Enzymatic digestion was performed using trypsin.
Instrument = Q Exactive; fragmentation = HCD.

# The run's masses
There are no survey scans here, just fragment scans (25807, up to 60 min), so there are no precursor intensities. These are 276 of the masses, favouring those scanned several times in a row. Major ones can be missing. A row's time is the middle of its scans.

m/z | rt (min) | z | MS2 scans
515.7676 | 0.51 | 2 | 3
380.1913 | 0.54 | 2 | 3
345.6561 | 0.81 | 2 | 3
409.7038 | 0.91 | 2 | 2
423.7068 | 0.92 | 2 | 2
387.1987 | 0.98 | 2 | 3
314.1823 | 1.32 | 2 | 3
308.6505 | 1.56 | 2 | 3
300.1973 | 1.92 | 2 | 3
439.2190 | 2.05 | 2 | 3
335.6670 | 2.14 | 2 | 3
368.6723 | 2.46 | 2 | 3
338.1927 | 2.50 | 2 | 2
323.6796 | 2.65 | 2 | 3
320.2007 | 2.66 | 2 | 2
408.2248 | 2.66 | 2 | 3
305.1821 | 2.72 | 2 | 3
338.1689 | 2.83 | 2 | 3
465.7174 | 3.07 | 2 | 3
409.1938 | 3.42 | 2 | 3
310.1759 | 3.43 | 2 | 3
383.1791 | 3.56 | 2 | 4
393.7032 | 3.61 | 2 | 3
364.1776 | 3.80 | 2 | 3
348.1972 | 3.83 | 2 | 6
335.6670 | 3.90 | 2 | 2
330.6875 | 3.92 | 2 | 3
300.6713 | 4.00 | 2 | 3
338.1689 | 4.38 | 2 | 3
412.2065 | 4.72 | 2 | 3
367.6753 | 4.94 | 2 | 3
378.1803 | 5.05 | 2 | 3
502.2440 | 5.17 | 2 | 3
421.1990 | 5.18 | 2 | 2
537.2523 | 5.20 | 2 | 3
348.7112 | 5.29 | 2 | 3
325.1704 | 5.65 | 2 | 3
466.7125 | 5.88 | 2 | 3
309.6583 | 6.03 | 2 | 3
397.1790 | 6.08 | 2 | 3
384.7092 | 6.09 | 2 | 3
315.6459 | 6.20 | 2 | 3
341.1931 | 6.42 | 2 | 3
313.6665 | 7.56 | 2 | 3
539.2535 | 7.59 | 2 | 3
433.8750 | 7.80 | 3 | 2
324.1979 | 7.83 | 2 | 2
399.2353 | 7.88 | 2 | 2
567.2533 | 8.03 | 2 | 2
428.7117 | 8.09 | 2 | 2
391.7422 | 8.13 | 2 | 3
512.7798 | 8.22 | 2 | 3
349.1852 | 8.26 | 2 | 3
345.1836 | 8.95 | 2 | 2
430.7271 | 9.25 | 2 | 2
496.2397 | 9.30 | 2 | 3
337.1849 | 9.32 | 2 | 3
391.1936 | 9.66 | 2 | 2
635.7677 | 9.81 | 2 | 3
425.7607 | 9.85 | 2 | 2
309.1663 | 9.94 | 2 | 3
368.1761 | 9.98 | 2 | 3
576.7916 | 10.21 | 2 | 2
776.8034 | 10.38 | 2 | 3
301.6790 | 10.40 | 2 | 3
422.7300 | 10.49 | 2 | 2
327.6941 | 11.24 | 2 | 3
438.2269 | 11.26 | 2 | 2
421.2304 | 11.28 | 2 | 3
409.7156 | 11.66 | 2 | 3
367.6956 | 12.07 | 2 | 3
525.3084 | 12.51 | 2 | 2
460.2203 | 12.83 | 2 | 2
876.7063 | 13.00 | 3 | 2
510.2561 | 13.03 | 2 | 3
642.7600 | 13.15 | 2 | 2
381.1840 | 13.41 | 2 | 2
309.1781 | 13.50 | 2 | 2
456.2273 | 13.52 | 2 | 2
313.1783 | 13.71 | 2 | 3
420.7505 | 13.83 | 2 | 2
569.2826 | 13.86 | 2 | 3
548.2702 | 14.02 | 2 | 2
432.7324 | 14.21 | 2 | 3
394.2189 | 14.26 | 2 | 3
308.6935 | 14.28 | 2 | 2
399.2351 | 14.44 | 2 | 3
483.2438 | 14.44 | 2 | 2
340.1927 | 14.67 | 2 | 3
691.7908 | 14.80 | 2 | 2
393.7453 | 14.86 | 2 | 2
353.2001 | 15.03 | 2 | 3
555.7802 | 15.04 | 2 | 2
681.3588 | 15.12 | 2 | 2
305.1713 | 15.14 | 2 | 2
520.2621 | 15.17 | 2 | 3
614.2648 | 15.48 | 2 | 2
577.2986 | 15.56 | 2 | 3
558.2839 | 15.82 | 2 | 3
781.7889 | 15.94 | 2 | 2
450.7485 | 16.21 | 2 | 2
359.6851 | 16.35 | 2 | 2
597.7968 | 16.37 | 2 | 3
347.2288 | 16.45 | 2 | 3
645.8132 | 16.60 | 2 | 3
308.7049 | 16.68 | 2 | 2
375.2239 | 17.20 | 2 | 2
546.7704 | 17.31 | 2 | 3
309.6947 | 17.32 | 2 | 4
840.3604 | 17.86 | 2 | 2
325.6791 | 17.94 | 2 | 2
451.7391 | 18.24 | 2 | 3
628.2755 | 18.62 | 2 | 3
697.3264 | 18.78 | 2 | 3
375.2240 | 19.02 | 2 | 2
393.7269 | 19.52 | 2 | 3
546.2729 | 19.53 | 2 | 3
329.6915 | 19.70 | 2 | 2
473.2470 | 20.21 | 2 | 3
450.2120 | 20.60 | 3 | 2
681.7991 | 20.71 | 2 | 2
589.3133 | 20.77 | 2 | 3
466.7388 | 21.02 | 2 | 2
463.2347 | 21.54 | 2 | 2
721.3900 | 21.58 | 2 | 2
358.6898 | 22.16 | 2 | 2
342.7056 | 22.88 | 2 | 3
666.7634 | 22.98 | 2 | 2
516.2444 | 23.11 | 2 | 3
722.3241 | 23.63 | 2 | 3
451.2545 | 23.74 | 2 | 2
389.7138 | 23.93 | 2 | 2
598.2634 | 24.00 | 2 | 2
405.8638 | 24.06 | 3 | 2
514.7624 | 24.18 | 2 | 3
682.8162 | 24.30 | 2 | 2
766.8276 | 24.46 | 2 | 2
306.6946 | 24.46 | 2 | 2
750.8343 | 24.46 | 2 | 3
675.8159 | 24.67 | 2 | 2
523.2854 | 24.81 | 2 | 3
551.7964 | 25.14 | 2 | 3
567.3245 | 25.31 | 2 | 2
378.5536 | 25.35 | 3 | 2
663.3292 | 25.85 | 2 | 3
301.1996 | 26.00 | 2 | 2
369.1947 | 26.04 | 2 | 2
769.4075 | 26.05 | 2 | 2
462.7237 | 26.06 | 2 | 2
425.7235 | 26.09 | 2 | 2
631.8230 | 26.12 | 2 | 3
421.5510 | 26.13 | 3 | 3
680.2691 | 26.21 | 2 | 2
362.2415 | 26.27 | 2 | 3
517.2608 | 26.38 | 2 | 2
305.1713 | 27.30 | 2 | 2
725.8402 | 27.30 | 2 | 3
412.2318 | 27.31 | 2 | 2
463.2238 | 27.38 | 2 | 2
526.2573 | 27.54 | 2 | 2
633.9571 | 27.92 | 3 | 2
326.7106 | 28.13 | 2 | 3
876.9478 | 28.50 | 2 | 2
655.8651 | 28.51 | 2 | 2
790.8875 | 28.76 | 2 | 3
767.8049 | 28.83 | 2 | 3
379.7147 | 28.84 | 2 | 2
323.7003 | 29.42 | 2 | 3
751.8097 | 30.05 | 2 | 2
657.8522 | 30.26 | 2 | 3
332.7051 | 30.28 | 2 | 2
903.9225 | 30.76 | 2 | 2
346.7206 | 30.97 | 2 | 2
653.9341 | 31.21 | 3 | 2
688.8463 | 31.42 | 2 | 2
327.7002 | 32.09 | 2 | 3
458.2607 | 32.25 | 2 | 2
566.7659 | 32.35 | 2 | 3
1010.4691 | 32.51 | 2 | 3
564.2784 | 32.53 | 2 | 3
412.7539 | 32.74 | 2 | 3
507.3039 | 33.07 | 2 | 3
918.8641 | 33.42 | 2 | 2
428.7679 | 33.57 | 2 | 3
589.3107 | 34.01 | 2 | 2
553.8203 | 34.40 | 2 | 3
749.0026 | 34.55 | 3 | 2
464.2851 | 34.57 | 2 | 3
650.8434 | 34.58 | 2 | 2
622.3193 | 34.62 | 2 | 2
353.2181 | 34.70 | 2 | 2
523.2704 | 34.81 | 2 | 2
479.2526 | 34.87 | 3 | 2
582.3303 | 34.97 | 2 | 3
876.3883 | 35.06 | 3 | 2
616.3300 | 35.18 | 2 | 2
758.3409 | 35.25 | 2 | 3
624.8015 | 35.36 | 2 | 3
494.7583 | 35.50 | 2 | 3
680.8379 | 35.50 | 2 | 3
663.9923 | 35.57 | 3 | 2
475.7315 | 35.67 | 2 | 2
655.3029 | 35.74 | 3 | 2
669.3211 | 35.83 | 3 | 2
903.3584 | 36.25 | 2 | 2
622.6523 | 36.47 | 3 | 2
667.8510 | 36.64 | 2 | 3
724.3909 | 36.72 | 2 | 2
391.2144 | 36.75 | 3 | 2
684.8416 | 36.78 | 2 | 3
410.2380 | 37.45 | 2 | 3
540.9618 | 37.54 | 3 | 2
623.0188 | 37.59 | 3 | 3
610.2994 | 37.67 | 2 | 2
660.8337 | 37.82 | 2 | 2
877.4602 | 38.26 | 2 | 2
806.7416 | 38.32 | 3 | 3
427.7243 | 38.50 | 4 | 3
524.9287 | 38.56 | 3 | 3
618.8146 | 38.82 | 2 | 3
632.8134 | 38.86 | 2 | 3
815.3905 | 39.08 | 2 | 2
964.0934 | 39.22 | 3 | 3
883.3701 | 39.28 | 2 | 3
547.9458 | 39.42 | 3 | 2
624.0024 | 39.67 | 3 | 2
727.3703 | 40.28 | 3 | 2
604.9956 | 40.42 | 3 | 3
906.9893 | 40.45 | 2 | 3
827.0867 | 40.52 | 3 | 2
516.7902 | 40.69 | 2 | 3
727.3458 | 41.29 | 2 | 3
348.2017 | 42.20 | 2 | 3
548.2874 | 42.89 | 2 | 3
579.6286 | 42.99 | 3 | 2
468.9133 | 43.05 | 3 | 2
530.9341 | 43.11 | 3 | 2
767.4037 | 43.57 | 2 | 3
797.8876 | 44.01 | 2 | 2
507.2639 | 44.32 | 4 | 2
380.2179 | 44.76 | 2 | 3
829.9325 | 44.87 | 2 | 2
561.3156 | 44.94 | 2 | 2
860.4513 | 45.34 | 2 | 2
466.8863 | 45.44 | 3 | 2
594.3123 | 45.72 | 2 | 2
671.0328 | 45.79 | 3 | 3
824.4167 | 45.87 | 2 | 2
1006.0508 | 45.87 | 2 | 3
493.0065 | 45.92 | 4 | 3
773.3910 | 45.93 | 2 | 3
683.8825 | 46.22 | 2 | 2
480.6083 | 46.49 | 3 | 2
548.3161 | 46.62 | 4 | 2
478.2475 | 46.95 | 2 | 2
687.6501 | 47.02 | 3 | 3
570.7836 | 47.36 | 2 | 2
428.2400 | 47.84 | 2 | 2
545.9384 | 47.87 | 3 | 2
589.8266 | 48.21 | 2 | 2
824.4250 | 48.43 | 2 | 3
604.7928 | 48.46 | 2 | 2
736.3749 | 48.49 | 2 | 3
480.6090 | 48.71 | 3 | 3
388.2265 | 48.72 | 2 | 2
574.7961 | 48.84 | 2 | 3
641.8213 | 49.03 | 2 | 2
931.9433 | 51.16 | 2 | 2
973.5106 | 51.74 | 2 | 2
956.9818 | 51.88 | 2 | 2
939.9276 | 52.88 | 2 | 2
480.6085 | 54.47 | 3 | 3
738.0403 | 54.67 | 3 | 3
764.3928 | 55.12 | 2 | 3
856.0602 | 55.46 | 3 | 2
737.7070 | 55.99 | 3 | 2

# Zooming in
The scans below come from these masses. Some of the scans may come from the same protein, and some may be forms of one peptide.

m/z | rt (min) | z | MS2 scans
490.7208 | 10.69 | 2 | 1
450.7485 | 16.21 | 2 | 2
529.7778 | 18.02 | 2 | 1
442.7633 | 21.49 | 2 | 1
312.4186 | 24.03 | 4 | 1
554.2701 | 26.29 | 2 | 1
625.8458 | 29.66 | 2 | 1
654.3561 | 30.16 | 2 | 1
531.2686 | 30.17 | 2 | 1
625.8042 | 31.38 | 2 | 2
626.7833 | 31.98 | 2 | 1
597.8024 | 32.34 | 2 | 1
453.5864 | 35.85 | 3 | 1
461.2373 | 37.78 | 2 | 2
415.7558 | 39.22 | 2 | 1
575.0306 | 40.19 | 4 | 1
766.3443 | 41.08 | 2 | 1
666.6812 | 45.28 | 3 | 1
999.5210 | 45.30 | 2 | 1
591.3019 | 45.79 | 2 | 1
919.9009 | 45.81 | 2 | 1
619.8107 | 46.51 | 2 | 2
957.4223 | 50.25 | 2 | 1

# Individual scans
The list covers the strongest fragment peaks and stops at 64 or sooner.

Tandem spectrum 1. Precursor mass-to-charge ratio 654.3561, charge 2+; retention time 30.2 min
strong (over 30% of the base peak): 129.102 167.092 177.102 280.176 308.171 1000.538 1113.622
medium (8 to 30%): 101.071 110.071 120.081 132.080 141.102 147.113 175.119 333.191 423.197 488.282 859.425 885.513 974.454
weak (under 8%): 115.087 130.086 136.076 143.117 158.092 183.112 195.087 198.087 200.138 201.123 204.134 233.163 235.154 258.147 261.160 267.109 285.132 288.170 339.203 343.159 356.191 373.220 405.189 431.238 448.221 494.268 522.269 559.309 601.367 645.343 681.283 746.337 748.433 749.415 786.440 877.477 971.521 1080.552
ID: H(+57.02)IDVQVVSPTR (70%); (+57.02)-HIDVQVVSPTR (20%)
Annotation, assuming the first: 101.071 (imm(Q)), 110.071 (imm(H)), 158.092 (y1-NH3+), 167.092 (a1+), 175.119 (y1+), 280.176 (a2+), 308.171 (b2+), 343.159 (int(DVQ)), 356.191 (y3-NH3+), 373.220 (y3+), 405.189 (b3-H2O+), 423.197 (b3+), 494.268 (a4+), 522.269 (b4+), 645.343 (prec-H2O++), 786.440 (y7+), 885.513 (y8+), 1000.538 (y9+), 1113.622 (y10+)

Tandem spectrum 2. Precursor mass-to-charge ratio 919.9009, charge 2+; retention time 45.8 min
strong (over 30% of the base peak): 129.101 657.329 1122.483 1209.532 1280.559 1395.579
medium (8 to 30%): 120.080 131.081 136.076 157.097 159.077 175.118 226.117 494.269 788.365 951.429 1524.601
ID: GVSAEDASGNYMYYGVR (99%)
Annotation: 129.101 (a2+), 131.081 (int(SA-CO)), 136.076 (imm(Y)), 157.097 (b2+), 159.077 (int(SA)), 175.118 (y1+), 226.117 (b3-H2O+), 494.269 (y4+), 657.329 (y5+), 788.365 (y6+), 951.429 (y7+), 1122.483 (y9+), 1209.532 (y10+), 1280.559 (y11+), 1395.579 (y12+), 1524.601 (y13+)

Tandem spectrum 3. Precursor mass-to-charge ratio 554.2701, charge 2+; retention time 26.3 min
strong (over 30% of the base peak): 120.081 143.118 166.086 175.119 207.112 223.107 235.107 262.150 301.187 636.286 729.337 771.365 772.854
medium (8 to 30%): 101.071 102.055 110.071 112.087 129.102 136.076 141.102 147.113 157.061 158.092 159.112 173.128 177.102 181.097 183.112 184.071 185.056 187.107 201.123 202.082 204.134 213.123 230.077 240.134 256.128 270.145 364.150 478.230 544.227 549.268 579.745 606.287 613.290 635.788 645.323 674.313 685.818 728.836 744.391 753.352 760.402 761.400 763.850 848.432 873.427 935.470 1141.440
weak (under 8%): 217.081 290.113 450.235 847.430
ID: SFEVSEQPGK (99%)
Annotation: 101.071 (imm(Q)), 102.055 (imm(E)), 120.081 (imm(F)), 129.102 (y1-H2O+), 147.113 (y1+), 187.107 (y2-NH3+), 204.134 (y2+), 207.112 (a2+), 235.107 (b2+), 301.187 (y3+), 364.150 (b3+), 645.323 (y6+), 744.391 (y7+), 873.427 (y8+)

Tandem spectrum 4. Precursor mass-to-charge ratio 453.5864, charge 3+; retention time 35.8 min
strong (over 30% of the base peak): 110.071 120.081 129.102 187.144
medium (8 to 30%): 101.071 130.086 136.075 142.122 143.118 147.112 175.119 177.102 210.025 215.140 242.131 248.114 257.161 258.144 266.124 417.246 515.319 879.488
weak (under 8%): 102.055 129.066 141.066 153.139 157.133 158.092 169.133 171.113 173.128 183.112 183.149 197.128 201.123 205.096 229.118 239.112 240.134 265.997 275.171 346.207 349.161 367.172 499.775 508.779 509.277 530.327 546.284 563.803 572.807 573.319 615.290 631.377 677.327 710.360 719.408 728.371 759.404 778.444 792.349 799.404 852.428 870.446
ID: TIGAHTFTLAAQK (99%)
Annotation: 101.071 (imm(Q)), 110.071 (imm(H)), 120.081 (imm(F)), 129.066 (int(GA)), 129.102 (y1-H2O+), 130.086 (y1-NH3+), 143.118 (int(IG-CO)), 147.112 (y1+), 171.113 (int(IG)), 187.144 (a2+), 197.128 (b2-H2O+), 215.140 (b2+), 239.112 (int(HT)), 257.161 (y2-H2O+), 258.144 (y2-NH3+), 266.124 (int(GAH)), 275.171 (y2+), 346.207 (y3+), 367.172 (int(GAHT)), 417.246 (y4+), 499.775 (y9-H2O++), 508.779 (y9++), 509.277 (y9++ 13C), 530.327 (y5+), 563.803 (y11-H2O++), 572.807 (y11++), 631.377 (y6+), 710.360 (b7-H2O+), 728.371 (b7+), 778.444 (y7+), 879.488 (y8+)

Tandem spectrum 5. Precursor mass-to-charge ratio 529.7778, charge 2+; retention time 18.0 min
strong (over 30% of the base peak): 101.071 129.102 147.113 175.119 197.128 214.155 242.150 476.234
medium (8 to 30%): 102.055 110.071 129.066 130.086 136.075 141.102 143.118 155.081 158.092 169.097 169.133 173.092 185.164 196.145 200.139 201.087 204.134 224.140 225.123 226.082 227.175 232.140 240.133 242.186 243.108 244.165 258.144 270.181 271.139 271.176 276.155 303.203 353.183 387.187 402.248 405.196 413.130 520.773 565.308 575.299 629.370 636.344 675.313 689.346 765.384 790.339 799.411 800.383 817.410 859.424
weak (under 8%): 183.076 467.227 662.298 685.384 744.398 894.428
ID: QLQNVAEEK (99%)
Annotation: 101.071 (a1+), 102.055 (imm(E)), 129.102 (y1-H2O+), 130.086 (y1-NH3+), 147.113 (y1+), 173.092 (int(AE-CO)), 183.076 (int(AE-H2O)), 201.087 (int(AE)), 214.155 (a2+), 224.140 (b2-H2O+), 225.123 (b2-NH3+), 242.150 (b2+), 243.108 (int(QN)), 258.144 (y2-H2O+), 276.155 (y2+), 353.183 (b3-NH3+), 387.187 (y3-H2O+), 405.196 (y3+), 467.227 (b4-NH3+), 476.234 (y4+), 520.773 (prec-H2O++), 565.308 (b5-H2O+), 575.299 (y5+), 636.344 (b6-H2O+), 689.346 (y6+), 765.384 (b7-H2O+), 800.383 (y7-NH3+), 817.410 (y7+), 894.428 (b8-H2O+)

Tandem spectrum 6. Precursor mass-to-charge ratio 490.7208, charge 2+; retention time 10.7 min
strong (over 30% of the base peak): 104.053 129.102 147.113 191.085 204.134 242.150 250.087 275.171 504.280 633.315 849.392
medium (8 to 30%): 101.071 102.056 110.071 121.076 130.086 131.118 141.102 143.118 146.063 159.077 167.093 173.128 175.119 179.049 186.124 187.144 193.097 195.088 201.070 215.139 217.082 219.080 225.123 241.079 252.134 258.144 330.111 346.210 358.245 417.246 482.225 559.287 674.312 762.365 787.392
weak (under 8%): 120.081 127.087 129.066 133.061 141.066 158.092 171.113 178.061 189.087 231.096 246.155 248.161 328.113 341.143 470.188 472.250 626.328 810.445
ID: MSEESAAAGK (99%)
Annotation: 102.056 (imm(E)), 104.053 (imm(M)), 129.102 (y1-H2O+), 130.086 (y1-NH3+), 147.113 (y1+), 186.124 (y2-H2O+), 191.085 (a2+), 201.070 (b2-H2O+), 204.134 (y2+), 219.080 (b2+), 258.144 (y3-NH3+), 275.171 (y3+), 330.111 (b3-H2O+), 346.210 (y4+), 417.246 (y5+), 504.280 (y6+), 633.315 (y7+), 762.365 (y8+), 849.392 (y9+)

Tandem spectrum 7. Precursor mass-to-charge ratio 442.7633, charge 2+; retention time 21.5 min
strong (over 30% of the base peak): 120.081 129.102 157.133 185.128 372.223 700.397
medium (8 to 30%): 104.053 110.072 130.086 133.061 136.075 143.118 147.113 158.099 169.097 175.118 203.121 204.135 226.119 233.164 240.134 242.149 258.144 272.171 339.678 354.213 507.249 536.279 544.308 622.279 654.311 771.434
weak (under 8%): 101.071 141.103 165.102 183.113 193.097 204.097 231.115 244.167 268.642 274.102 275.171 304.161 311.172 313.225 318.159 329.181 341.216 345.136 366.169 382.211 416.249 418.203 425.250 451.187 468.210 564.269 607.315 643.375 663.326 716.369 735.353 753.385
ID: IAGVTAPAGK (99%)
Annotation: 129.102 (y1-H2O+), 130.086 (y1-NH3+), 141.103 (int(AP-CO)), 147.113 (y1+), 157.133 (a2+), 169.097 (int(AP)), 185.128 (b2+), 204.135 (y2+), 226.119 (int(PAG)), 240.134 (int(APA)), 242.149 (b3+), 258.144 (y3-NH3+), 275.171 (y3+), 313.225 (a4+), 329.181 (int(AGVT)), 341.216 (b4+), 354.213 (y4-H2O+), 372.223 (y4+), 544.308 (y6+), 643.375 (y7+), 700.397 (y8+), 771.434 (y9+)

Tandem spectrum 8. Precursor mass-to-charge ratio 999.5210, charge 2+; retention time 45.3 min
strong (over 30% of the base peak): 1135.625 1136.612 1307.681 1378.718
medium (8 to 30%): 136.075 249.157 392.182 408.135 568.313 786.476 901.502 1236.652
ID: IYDEVAATPHDQLGLVTR (90%)
Annotation: 136.075 (imm(Y)), 249.157 (a2+), 392.182 (b3+), 408.135 (int(YDE)), 568.313 (y10++), 786.476 (y7+), 901.502 (y8+), 1135.625 (y10+), 1236.652 (y11+), 1307.681 (y12+), 1378.718 (y13+)

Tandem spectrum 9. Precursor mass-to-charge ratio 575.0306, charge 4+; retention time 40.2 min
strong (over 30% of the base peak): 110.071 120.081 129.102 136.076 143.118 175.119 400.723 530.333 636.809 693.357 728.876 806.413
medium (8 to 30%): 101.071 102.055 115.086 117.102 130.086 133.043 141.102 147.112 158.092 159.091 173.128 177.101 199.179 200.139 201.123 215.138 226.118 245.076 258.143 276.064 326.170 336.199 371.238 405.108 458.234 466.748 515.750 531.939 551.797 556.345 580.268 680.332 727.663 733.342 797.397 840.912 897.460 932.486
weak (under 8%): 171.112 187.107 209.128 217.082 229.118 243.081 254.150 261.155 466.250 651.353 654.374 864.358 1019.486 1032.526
ID: VC(+57.02)DELSHALIEDDEGSRPVR (90%)
Annotation: 102.055 (imm(E)), 110.071 (imm(H)), 133.043 (imm(C(cam))), 158.092 (y1-NH3+), 175.119 (y1+), 336.199 (y6++), 371.238 (y3+), 400.723 (y7++), 405.108 (int(C(+57.02)DE)), 458.234 (y8++), 515.750 (y9++), 531.939 (y14+++), 580.268 (y10++), 636.809 (y11++), 654.374 (y6-NH3+), 693.357 (y12++), 728.876 (y13++), 733.342 (y19+++), 797.397 (y14++), 840.912 (y15++), 897.460 (y16++), 1019.486 (y18++)

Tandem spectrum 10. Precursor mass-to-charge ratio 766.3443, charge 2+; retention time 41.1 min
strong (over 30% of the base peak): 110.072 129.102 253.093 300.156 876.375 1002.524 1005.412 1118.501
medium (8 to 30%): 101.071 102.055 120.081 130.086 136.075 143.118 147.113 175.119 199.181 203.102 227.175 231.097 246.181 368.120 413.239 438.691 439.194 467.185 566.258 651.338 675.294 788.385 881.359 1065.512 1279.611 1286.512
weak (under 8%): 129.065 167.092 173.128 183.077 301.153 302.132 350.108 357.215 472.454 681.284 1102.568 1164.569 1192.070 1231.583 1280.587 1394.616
ID: HDDVVDAEFEEVK (90%)
Annotation: 102.055 (imm(E)), 110.072 (imm(H)), 120.081 (imm(F)), 129.102 (y1-H2O+), 130.086 (y1-NH3+), 147.113 (y1+), 246.181 (y2+), 253.093 (b2+), 350.108 (b3-H2O+), 357.215 (y3-H2O+), 368.120 (b3+), 439.194 (a4+), 467.185 (b4+), 566.258 (b5+), 651.338 (y5+), 681.284 (b6+), 881.359 (b8+), 1065.512 (y9+), 1164.569 (y10+), 1279.611 (y11+), 1286.512 (b11+), 1394.616 (y12+)

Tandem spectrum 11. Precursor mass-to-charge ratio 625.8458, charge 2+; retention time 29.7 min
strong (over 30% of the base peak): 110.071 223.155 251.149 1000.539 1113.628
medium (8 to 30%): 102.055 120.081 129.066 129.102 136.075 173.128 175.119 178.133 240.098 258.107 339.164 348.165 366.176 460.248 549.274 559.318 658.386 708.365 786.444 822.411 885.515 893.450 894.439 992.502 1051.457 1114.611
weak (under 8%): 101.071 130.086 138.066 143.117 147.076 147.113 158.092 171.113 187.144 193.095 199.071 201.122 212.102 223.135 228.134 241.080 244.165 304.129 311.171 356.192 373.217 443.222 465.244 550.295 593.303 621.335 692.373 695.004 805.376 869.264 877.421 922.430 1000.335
ID: HIDVQVVSPTR (99%)
Annotation: 101.071 (imm(Q)), 110.071 (imm(H)), 158.092 (y1-NH3+), 175.119 (y1+), 223.155 (a2+), 228.134 (int(VQ)), 251.149 (b2+), 348.165 (b3-H2O+), 356.192 (y3-NH3+), 366.176 (b3+), 373.217 (y3+), 443.222 (y4-NH3+), 460.248 (y4+), 465.244 (b4+), 559.318 (y5+), 593.303 (b5+), 658.386 (y6+), 692.373 (b6+), 786.444 (y7+), 885.515 (y8+), 1000.539 (y9+), 1113.628 (y10+)
Apparently also in the isolation window: EQVANSAFVER, 2+, precursor 625.31. Ions: 258.107 (b2+), 550.295 (y4+), 621.335 (y5+), 708.365 (y6+), 822.411 (y7+), 893.450 (y8+)

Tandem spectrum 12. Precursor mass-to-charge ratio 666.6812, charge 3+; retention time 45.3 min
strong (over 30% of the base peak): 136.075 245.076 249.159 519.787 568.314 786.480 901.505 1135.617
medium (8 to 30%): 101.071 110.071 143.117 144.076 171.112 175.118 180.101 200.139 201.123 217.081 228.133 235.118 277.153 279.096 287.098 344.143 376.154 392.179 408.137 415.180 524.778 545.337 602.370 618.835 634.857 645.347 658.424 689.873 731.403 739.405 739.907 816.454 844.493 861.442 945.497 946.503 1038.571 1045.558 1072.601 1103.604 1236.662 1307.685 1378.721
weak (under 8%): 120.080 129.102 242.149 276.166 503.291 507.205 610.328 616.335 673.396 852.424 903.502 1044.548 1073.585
Same neutral mass as scan 8, at another charge and at about the same time. Recurring here: that scan's b3+, y7+, y8+, y10+, y10++ and y11+.
ID: IYDEVAATPHDQLGLVTR (99%)
Annotation: 101.071 (imm(Q)), 110.071 (imm(H)), 136.075 (imm(Y)), 143.117 (int(VA-CO)), 171.112 (int(VA)), 175.118 (y1+), 201.123 (int(VT)), 217.081 (int(DE-CO)), 235.118 (int(PH)), 242.149 (int(QL)), 245.076 (int(DE)), 249.159 (a2+), 276.166 (y2+), 277.153 (b2+), 279.096 (int(YD)), 344.143 (int(DEV)), 392.179 (b3+), 408.137 (int(YDE)), 415.180 (int(DEVA)), 507.205 (int(YDEV)), 519.787 (y9++), 545.337 (y5+), 568.314 (y10++), 610.328 (y11-NH3++), 618.835 (y11++), 645.347 (y12-H2O++), 658.424 (y6+), 689.873 (y13++), 739.405 (y14++), 739.907 (y14++ 13C), 786.480 (y7+), 861.442 (y16++), 901.505 (y8+), 1038.571 (y9+), 1135.617 (y10+), 1236.662 (y11+)

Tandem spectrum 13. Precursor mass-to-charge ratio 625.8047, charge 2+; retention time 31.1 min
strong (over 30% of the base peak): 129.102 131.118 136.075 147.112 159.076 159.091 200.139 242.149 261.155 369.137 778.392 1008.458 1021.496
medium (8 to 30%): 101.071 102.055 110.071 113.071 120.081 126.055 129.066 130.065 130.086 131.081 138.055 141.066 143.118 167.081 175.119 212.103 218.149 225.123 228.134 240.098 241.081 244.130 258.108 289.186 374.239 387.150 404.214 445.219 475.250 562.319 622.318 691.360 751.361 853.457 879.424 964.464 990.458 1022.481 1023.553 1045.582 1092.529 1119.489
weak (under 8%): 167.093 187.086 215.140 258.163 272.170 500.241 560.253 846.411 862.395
ID: ASAGWSESTLNK (99%)
Annotation: 102.055 (imm(E)), 129.102 (y1-H2O+), 130.086 (y1-NH3+), 131.081 (a2+), 141.066 (b2-H2O+), 147.112 (y1+), 159.076 (b2+), 159.091 (imm(W)), 212.103 (b3-H2O+), 244.130 (y2-NH3+), 261.155 (y2+), 374.239 (y3+), 562.319 (y5+), 691.360 (y6+), 778.392 (y7+), 964.464 (y8+), 990.458 (b10+), 1021.496 (y9+), 1092.529 (y10+)

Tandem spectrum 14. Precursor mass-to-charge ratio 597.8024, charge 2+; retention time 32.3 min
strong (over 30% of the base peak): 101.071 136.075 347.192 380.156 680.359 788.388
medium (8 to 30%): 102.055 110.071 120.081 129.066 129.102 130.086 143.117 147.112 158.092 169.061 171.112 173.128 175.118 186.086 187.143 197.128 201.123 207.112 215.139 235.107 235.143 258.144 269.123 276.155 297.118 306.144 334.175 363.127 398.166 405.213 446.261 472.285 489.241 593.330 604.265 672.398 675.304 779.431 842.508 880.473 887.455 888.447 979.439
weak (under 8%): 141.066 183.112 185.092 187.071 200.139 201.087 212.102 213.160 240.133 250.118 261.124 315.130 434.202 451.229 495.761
ID: EGQTVSFVAEK (99%)
Annotation: 101.071 (imm(Q)), 102.055 (a1+), 120.081 (imm(F)), 129.102 (y1-H2O+), 130.086 (y1-NH3+), 147.112 (y1+), 169.061 (b2-H2O+), 187.071 (b2+), 258.144 (y2-H2O+), 276.155 (y2+), 297.118 (b3-H2O+), 315.130 (b3+), 334.175 (int(VSF)), 347.192 (y3+), 398.166 (b4-H2O+), 405.213 (int(SFVA)), 446.261 (y4+), 495.761 (y9-H2O++), 593.330 (y5+), 680.359 (y6+), 779.431 (y7+), 880.473 (y8+)

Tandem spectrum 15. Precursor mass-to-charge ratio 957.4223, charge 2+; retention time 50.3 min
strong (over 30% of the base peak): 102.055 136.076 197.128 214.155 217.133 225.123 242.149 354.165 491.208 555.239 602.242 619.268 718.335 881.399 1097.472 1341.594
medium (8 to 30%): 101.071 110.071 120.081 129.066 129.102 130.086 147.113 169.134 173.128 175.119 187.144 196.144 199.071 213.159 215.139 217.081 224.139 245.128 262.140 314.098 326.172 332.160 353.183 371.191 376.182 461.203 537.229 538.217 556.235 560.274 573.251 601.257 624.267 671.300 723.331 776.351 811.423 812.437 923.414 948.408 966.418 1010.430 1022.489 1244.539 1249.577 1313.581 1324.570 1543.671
ID: QLESDPFSEYVQDNDK (99%)
Annotation: 101.071 (a1+), 102.055 (imm(E)), 120.081 (imm(F)), 129.102 (y1-H2O+), 130.086 (y1-NH3+), 136.076 (imm(Y)), 147.113 (y1+), 199.071 (int(ES-H2O)), 214.155 (a2+), 217.081 (int(ES)), 217.133 (int(PF-CO)), 224.139 (b2-H2O+), 225.123 (b2-NH3+), 242.149 (b2+), 245.128 (int(PF)), 262.140 (y2+), 332.160 (int(PFS)), 353.183 (b3-H2O+), 354.165 (b3-NH3+), 371.191 (b3+), 376.182 (y3+), 461.203 (int(PFSE)), 491.208 (y4+), 555.239 (b5-H2O+), 573.251 (b5+), 601.257 (y5-H2O+), 602.242 (y5-NH3+), 619.268 (y5+), 624.267 (int(PFSEY)), 671.300 (y11++), 718.335 (y6+), 723.331 (int(PFSEYV)), 881.399 (y7+), 948.408 (prec-H2O++), 1097.472 (y9+), 1244.539 (y10+), 1324.570 (y11-NH3+), 1341.594 (y11+)

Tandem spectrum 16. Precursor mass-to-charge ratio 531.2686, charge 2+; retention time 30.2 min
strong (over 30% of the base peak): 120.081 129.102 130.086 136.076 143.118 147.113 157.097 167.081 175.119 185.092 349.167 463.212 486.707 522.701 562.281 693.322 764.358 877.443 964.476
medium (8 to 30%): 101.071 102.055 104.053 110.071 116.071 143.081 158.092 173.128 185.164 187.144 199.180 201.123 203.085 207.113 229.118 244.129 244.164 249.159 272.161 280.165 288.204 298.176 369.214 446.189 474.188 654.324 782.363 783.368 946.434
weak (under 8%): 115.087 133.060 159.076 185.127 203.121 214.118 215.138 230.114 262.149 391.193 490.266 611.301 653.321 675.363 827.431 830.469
ID: PSLAMVNSDK (99%)
Annotation: 104.053 (imm(M)), 129.102 (y1-H2O+), 130.086 (y1-NH3+), 147.113 (y1+), 157.097 (a2+), 167.081 (b2-H2O+), 173.128 (int(SL-CO)), 185.092 (b2+), 185.127 (int(LA)), 201.123 (int(SL)), 203.085 (int(AM)), 214.118 (int(VN)), 244.129 (y2-H2O+), 272.161 (int(SLA)), 280.165 (b3-H2O+), 298.176 (b3+), 349.167 (y3+), 369.214 (b4+), 446.189 (y4-NH3+), 463.212 (y4+), 562.281 (y5+), 693.322 (y6+), 764.358 (y7+), 783.368 (b8-NH3+), 877.443 (y8+), 964.476 (y9+)

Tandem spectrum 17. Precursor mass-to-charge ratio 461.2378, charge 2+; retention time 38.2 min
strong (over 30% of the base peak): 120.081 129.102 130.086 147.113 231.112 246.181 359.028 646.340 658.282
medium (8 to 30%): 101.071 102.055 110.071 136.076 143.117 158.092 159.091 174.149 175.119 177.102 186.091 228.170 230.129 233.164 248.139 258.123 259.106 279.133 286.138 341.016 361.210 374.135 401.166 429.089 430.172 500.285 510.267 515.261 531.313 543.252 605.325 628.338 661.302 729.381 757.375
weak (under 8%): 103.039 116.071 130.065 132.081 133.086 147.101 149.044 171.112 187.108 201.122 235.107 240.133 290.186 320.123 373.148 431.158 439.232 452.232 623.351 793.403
ID: QFDGLDVK (99%)
Annotation: 101.071 (a1+), 120.081 (imm(F)), 129.102 (y1-H2O+), 130.086 (y1-NH3+), 143.117 (int(GL-CO)), 147.113 (y1+), 171.112 (int(GL)), 228.170 (y2-H2O+), 246.181 (y2+), 248.139 (a2+), 258.123 (b2-H2O+), 259.106 (b2-NH3+), 286.138 (int(DGL)), 320.123 (int(FDG)), 361.210 (y3+), 373.148 (b3-H2O+), 374.135 (b3-NH3+), 401.166 (int(DGLD)), 430.172 (b4-H2O+), 431.158 (b4-NH3+), 452.232 (prec-H2O++), 531.313 (y5+), 543.252 (b5-H2O+), 646.340 (y6+), 658.282 (b6-H2O+), 793.403 (y7+)
Apparently also in the isolation window: TRLEQEIATYR, 3+, precursor 460.58. Ions: 175.119 (y1+), 439.232 (y3+), 500.285 (b4+), 510.267 (y4+), 623.351 (y5+), 628.338 (b5+)

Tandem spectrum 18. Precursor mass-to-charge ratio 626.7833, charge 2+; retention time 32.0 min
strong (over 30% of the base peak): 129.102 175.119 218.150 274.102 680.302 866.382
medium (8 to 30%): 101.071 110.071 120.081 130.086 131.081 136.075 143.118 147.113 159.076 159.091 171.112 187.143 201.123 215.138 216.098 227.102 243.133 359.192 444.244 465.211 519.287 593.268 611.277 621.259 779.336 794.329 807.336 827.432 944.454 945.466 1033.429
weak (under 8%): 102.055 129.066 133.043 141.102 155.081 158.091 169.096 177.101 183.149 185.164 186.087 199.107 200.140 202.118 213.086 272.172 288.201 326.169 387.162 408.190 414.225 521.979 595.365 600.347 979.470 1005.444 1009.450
ID: TGDIWSQGC(+57.02)TK (99%)
Annotation: 101.071 (imm(Q)), 129.102 (y1-H2O+), 130.086 (y1-NH3+), 131.081 (a2+), 133.043 (imm(C(cam))), 147.113 (y1+), 159.076 (b2+), 159.091 (imm(W)), 274.102 (b3+), 408.190 (y3+), 465.211 (y4+), 593.268 (y5+), 680.302 (y6+), 866.382 (y7+), 979.470 (y8+)

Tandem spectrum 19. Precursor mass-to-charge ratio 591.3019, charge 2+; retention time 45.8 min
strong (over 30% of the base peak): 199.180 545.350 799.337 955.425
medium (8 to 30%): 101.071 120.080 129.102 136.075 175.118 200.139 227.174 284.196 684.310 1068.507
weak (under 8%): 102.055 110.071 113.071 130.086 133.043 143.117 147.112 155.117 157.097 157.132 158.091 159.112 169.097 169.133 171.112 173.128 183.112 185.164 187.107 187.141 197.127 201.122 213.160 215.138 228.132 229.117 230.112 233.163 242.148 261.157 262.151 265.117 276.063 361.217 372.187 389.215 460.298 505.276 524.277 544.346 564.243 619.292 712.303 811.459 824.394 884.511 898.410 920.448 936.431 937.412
ID: LLGVDC(+57.02)YVSR (99%)
Annotation: 129.102 (int(GV-CO)), 133.043 (imm(C(cam))), 136.075 (imm(Y)), 143.117 (int(LG-CO)), 157.097 (int(GV)), 158.091 (y1-NH3+), 159.112 (int(VS-CO)), 169.097 (int(VS-H2O)), 171.112 (int(LG)), 175.118 (y1+), 187.107 (int(VS)), 199.180 (a2+), 227.174 (b2+), 262.151 (y2+), 276.063 (int(DC(+57.02))), 284.196 (b3+), 361.217 (y3+), 524.277 (y4+), 684.310 (y5+), 799.337 (y6+), 898.410 (y7+), 920.448 (b8+), 937.412 (y8-H2O+), 955.425 (y8+), 1068.507 (y9+)

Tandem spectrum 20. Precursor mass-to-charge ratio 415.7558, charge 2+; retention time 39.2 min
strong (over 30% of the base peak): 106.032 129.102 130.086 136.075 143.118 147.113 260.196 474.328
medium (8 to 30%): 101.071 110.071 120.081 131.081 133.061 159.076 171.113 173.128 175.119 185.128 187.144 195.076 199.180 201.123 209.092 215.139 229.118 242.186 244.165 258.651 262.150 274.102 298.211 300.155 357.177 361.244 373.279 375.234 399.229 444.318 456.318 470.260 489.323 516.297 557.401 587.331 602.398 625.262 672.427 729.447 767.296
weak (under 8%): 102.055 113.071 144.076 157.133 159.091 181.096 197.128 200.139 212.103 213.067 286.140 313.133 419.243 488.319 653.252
ID: TGDIALLK (90%)
Annotation: 129.102 (y1-H2O+), 130.086 (y1-NH3+), 131.081 (a2+), 147.113 (y1+), 159.076 (b2+), 242.186 (y2-H2O+), 260.196 (y2+), 274.102 (b3+), 286.140 (int(GDI)), 298.211 (int(IAL)), 300.155 (int(DIA)), 357.177 (int(GDIA)), 373.279 (y3+), 444.318 (y4+), 557.401 (y5+), 672.427 (y6+), 729.447 (y7+)

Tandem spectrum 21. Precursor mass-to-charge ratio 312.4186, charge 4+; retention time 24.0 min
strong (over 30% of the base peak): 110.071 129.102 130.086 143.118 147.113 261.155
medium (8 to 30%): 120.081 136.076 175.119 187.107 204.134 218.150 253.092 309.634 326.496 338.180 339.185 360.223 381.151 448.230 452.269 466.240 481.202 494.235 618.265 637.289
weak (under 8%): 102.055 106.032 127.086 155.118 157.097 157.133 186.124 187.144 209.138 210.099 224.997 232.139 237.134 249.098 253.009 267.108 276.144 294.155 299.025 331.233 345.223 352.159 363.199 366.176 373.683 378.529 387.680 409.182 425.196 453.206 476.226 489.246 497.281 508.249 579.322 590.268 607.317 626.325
ID: LGVHDVEHVGGK (99%)
Annotation: 102.055 (imm(E)), 110.071 (imm(H)), 129.102 (y1-H2O+), 130.086 (y1-NH3+), 143.118 (a2+), 147.113 (y1+), 157.097 (int(GV)), 186.124 (y2-H2O+), 187.107 (y2-NH3+), 204.134 (y2+), 209.138 (int(VH-CO)), 237.134 (int(VH)), 249.098 (int(EH-H2O)), 253.092 (int(HD)), 261.155 (y3+), 267.108 (int(EH)), 294.155 (int(GVH)), 326.496 (y9+++), 352.159 (int(VHD)), 360.223 (y4+), 363.199 (y7++), 366.176 (int(VEH)), 378.529 (y11+++), 409.182 (int(GVHD)), 481.202 (int(HDVE)), 489.246 (y9++), 497.281 (y5+), 626.325 (y6+)

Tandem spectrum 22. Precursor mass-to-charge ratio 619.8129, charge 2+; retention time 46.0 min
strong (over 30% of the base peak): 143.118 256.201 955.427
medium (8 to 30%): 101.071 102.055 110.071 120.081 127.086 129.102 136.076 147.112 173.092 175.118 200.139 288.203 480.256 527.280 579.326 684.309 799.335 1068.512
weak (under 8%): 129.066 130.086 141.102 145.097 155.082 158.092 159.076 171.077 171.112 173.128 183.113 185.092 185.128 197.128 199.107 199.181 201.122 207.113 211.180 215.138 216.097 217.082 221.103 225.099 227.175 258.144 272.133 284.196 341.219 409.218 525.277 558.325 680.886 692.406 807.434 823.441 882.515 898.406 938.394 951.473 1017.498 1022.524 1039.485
Compared with scan 19, the neutral mass is about 57.02 Da heavier. Shared peaks include scan 19's y1+, y5+, y6+, y7+, y8+ and y9+. Moved by the same mass: that scan's b2+ to 284.196, b3+ to 341.219.
ID: (+57.02)-LLGVDC(+57.02)YVSR (85%)
Annotation: 136.076 (imm(Y)), 143.118 (a1+), 158.092 (y1-NH3+), 171.112 (b1+), 175.118 (y1+), 256.201 (a2+), 284.196 (b2+), 341.219 (b3+), 684.309 (y5+), 799.335 (y6+), 898.406 (y7+), 938.394 (y8-NH3+), 955.427 (y8+), 1068.512 (y9+)

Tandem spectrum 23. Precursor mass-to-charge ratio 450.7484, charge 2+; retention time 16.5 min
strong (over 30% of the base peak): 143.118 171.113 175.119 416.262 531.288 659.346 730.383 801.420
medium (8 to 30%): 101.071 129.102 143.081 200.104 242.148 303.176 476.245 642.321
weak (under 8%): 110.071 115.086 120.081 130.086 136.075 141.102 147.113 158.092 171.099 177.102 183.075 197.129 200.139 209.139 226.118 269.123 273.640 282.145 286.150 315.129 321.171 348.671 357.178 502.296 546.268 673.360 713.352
ID: VAAQDLQR (99%)
Annotation: 101.071 (imm(Q)), 115.086 (int(AA-CO)), 143.081 (int(AA)), 143.118 (a2+), 158.092 (y1-NH3+), 171.113 (b2+), 175.119 (y1+), 200.104 (int(AQ)), 242.148 (b3+), 286.150 (y2-NH3+), 303.176 (y2+), 315.129 (int(AQD)), 321.171 (y5-H2O++), 357.178 (y6-NH3++), 416.262 (y3+), 531.288 (y4+), 642.321 (y5-NH3+), 659.346 (y5+), 713.352 (y6-NH3+), 730.383 (y6+), 801.420 (y7+)

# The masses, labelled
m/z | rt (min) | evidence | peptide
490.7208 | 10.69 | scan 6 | MSEESAAAGK
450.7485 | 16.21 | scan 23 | VAAQDLQR
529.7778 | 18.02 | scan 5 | QLQNVAEEK
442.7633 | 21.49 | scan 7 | IAGVTAPAGK
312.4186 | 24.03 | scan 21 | LGVHDVEHVGGK
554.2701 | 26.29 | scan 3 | SFEVSEQPGK
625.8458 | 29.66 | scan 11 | HIDVQVVSPTR
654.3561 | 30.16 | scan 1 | H(+57.02)IDVQVVSPTR (site uncertain)
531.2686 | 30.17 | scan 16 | PSLAMVNSDK
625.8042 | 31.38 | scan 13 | ASAGWSESTLNK
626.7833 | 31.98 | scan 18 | TGDIWSQGC(+57.02)TK
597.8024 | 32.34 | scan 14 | EGQTVSFVAEK
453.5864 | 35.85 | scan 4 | TIGAHTFTLAAQK
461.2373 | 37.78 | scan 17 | QFDGLDVK
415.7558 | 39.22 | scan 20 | TGDIALLK
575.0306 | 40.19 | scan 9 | VC(+57.02)DELSHALIEDDEGSRPVR
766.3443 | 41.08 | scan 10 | HDDVVDAEFEEVK
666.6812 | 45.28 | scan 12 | IYDEVAATPHDQLGLVTR
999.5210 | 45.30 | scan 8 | IYDEVAATPHDQLGLVTR
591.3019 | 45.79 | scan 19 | LLGVDC(+57.02)YVSR
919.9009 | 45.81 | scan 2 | GVSAEDASGNYMYYGVR
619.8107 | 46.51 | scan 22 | (+57.02)-LLGVDC(+57.02)YVSR
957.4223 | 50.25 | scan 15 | QLESDPFSEYVQDNDK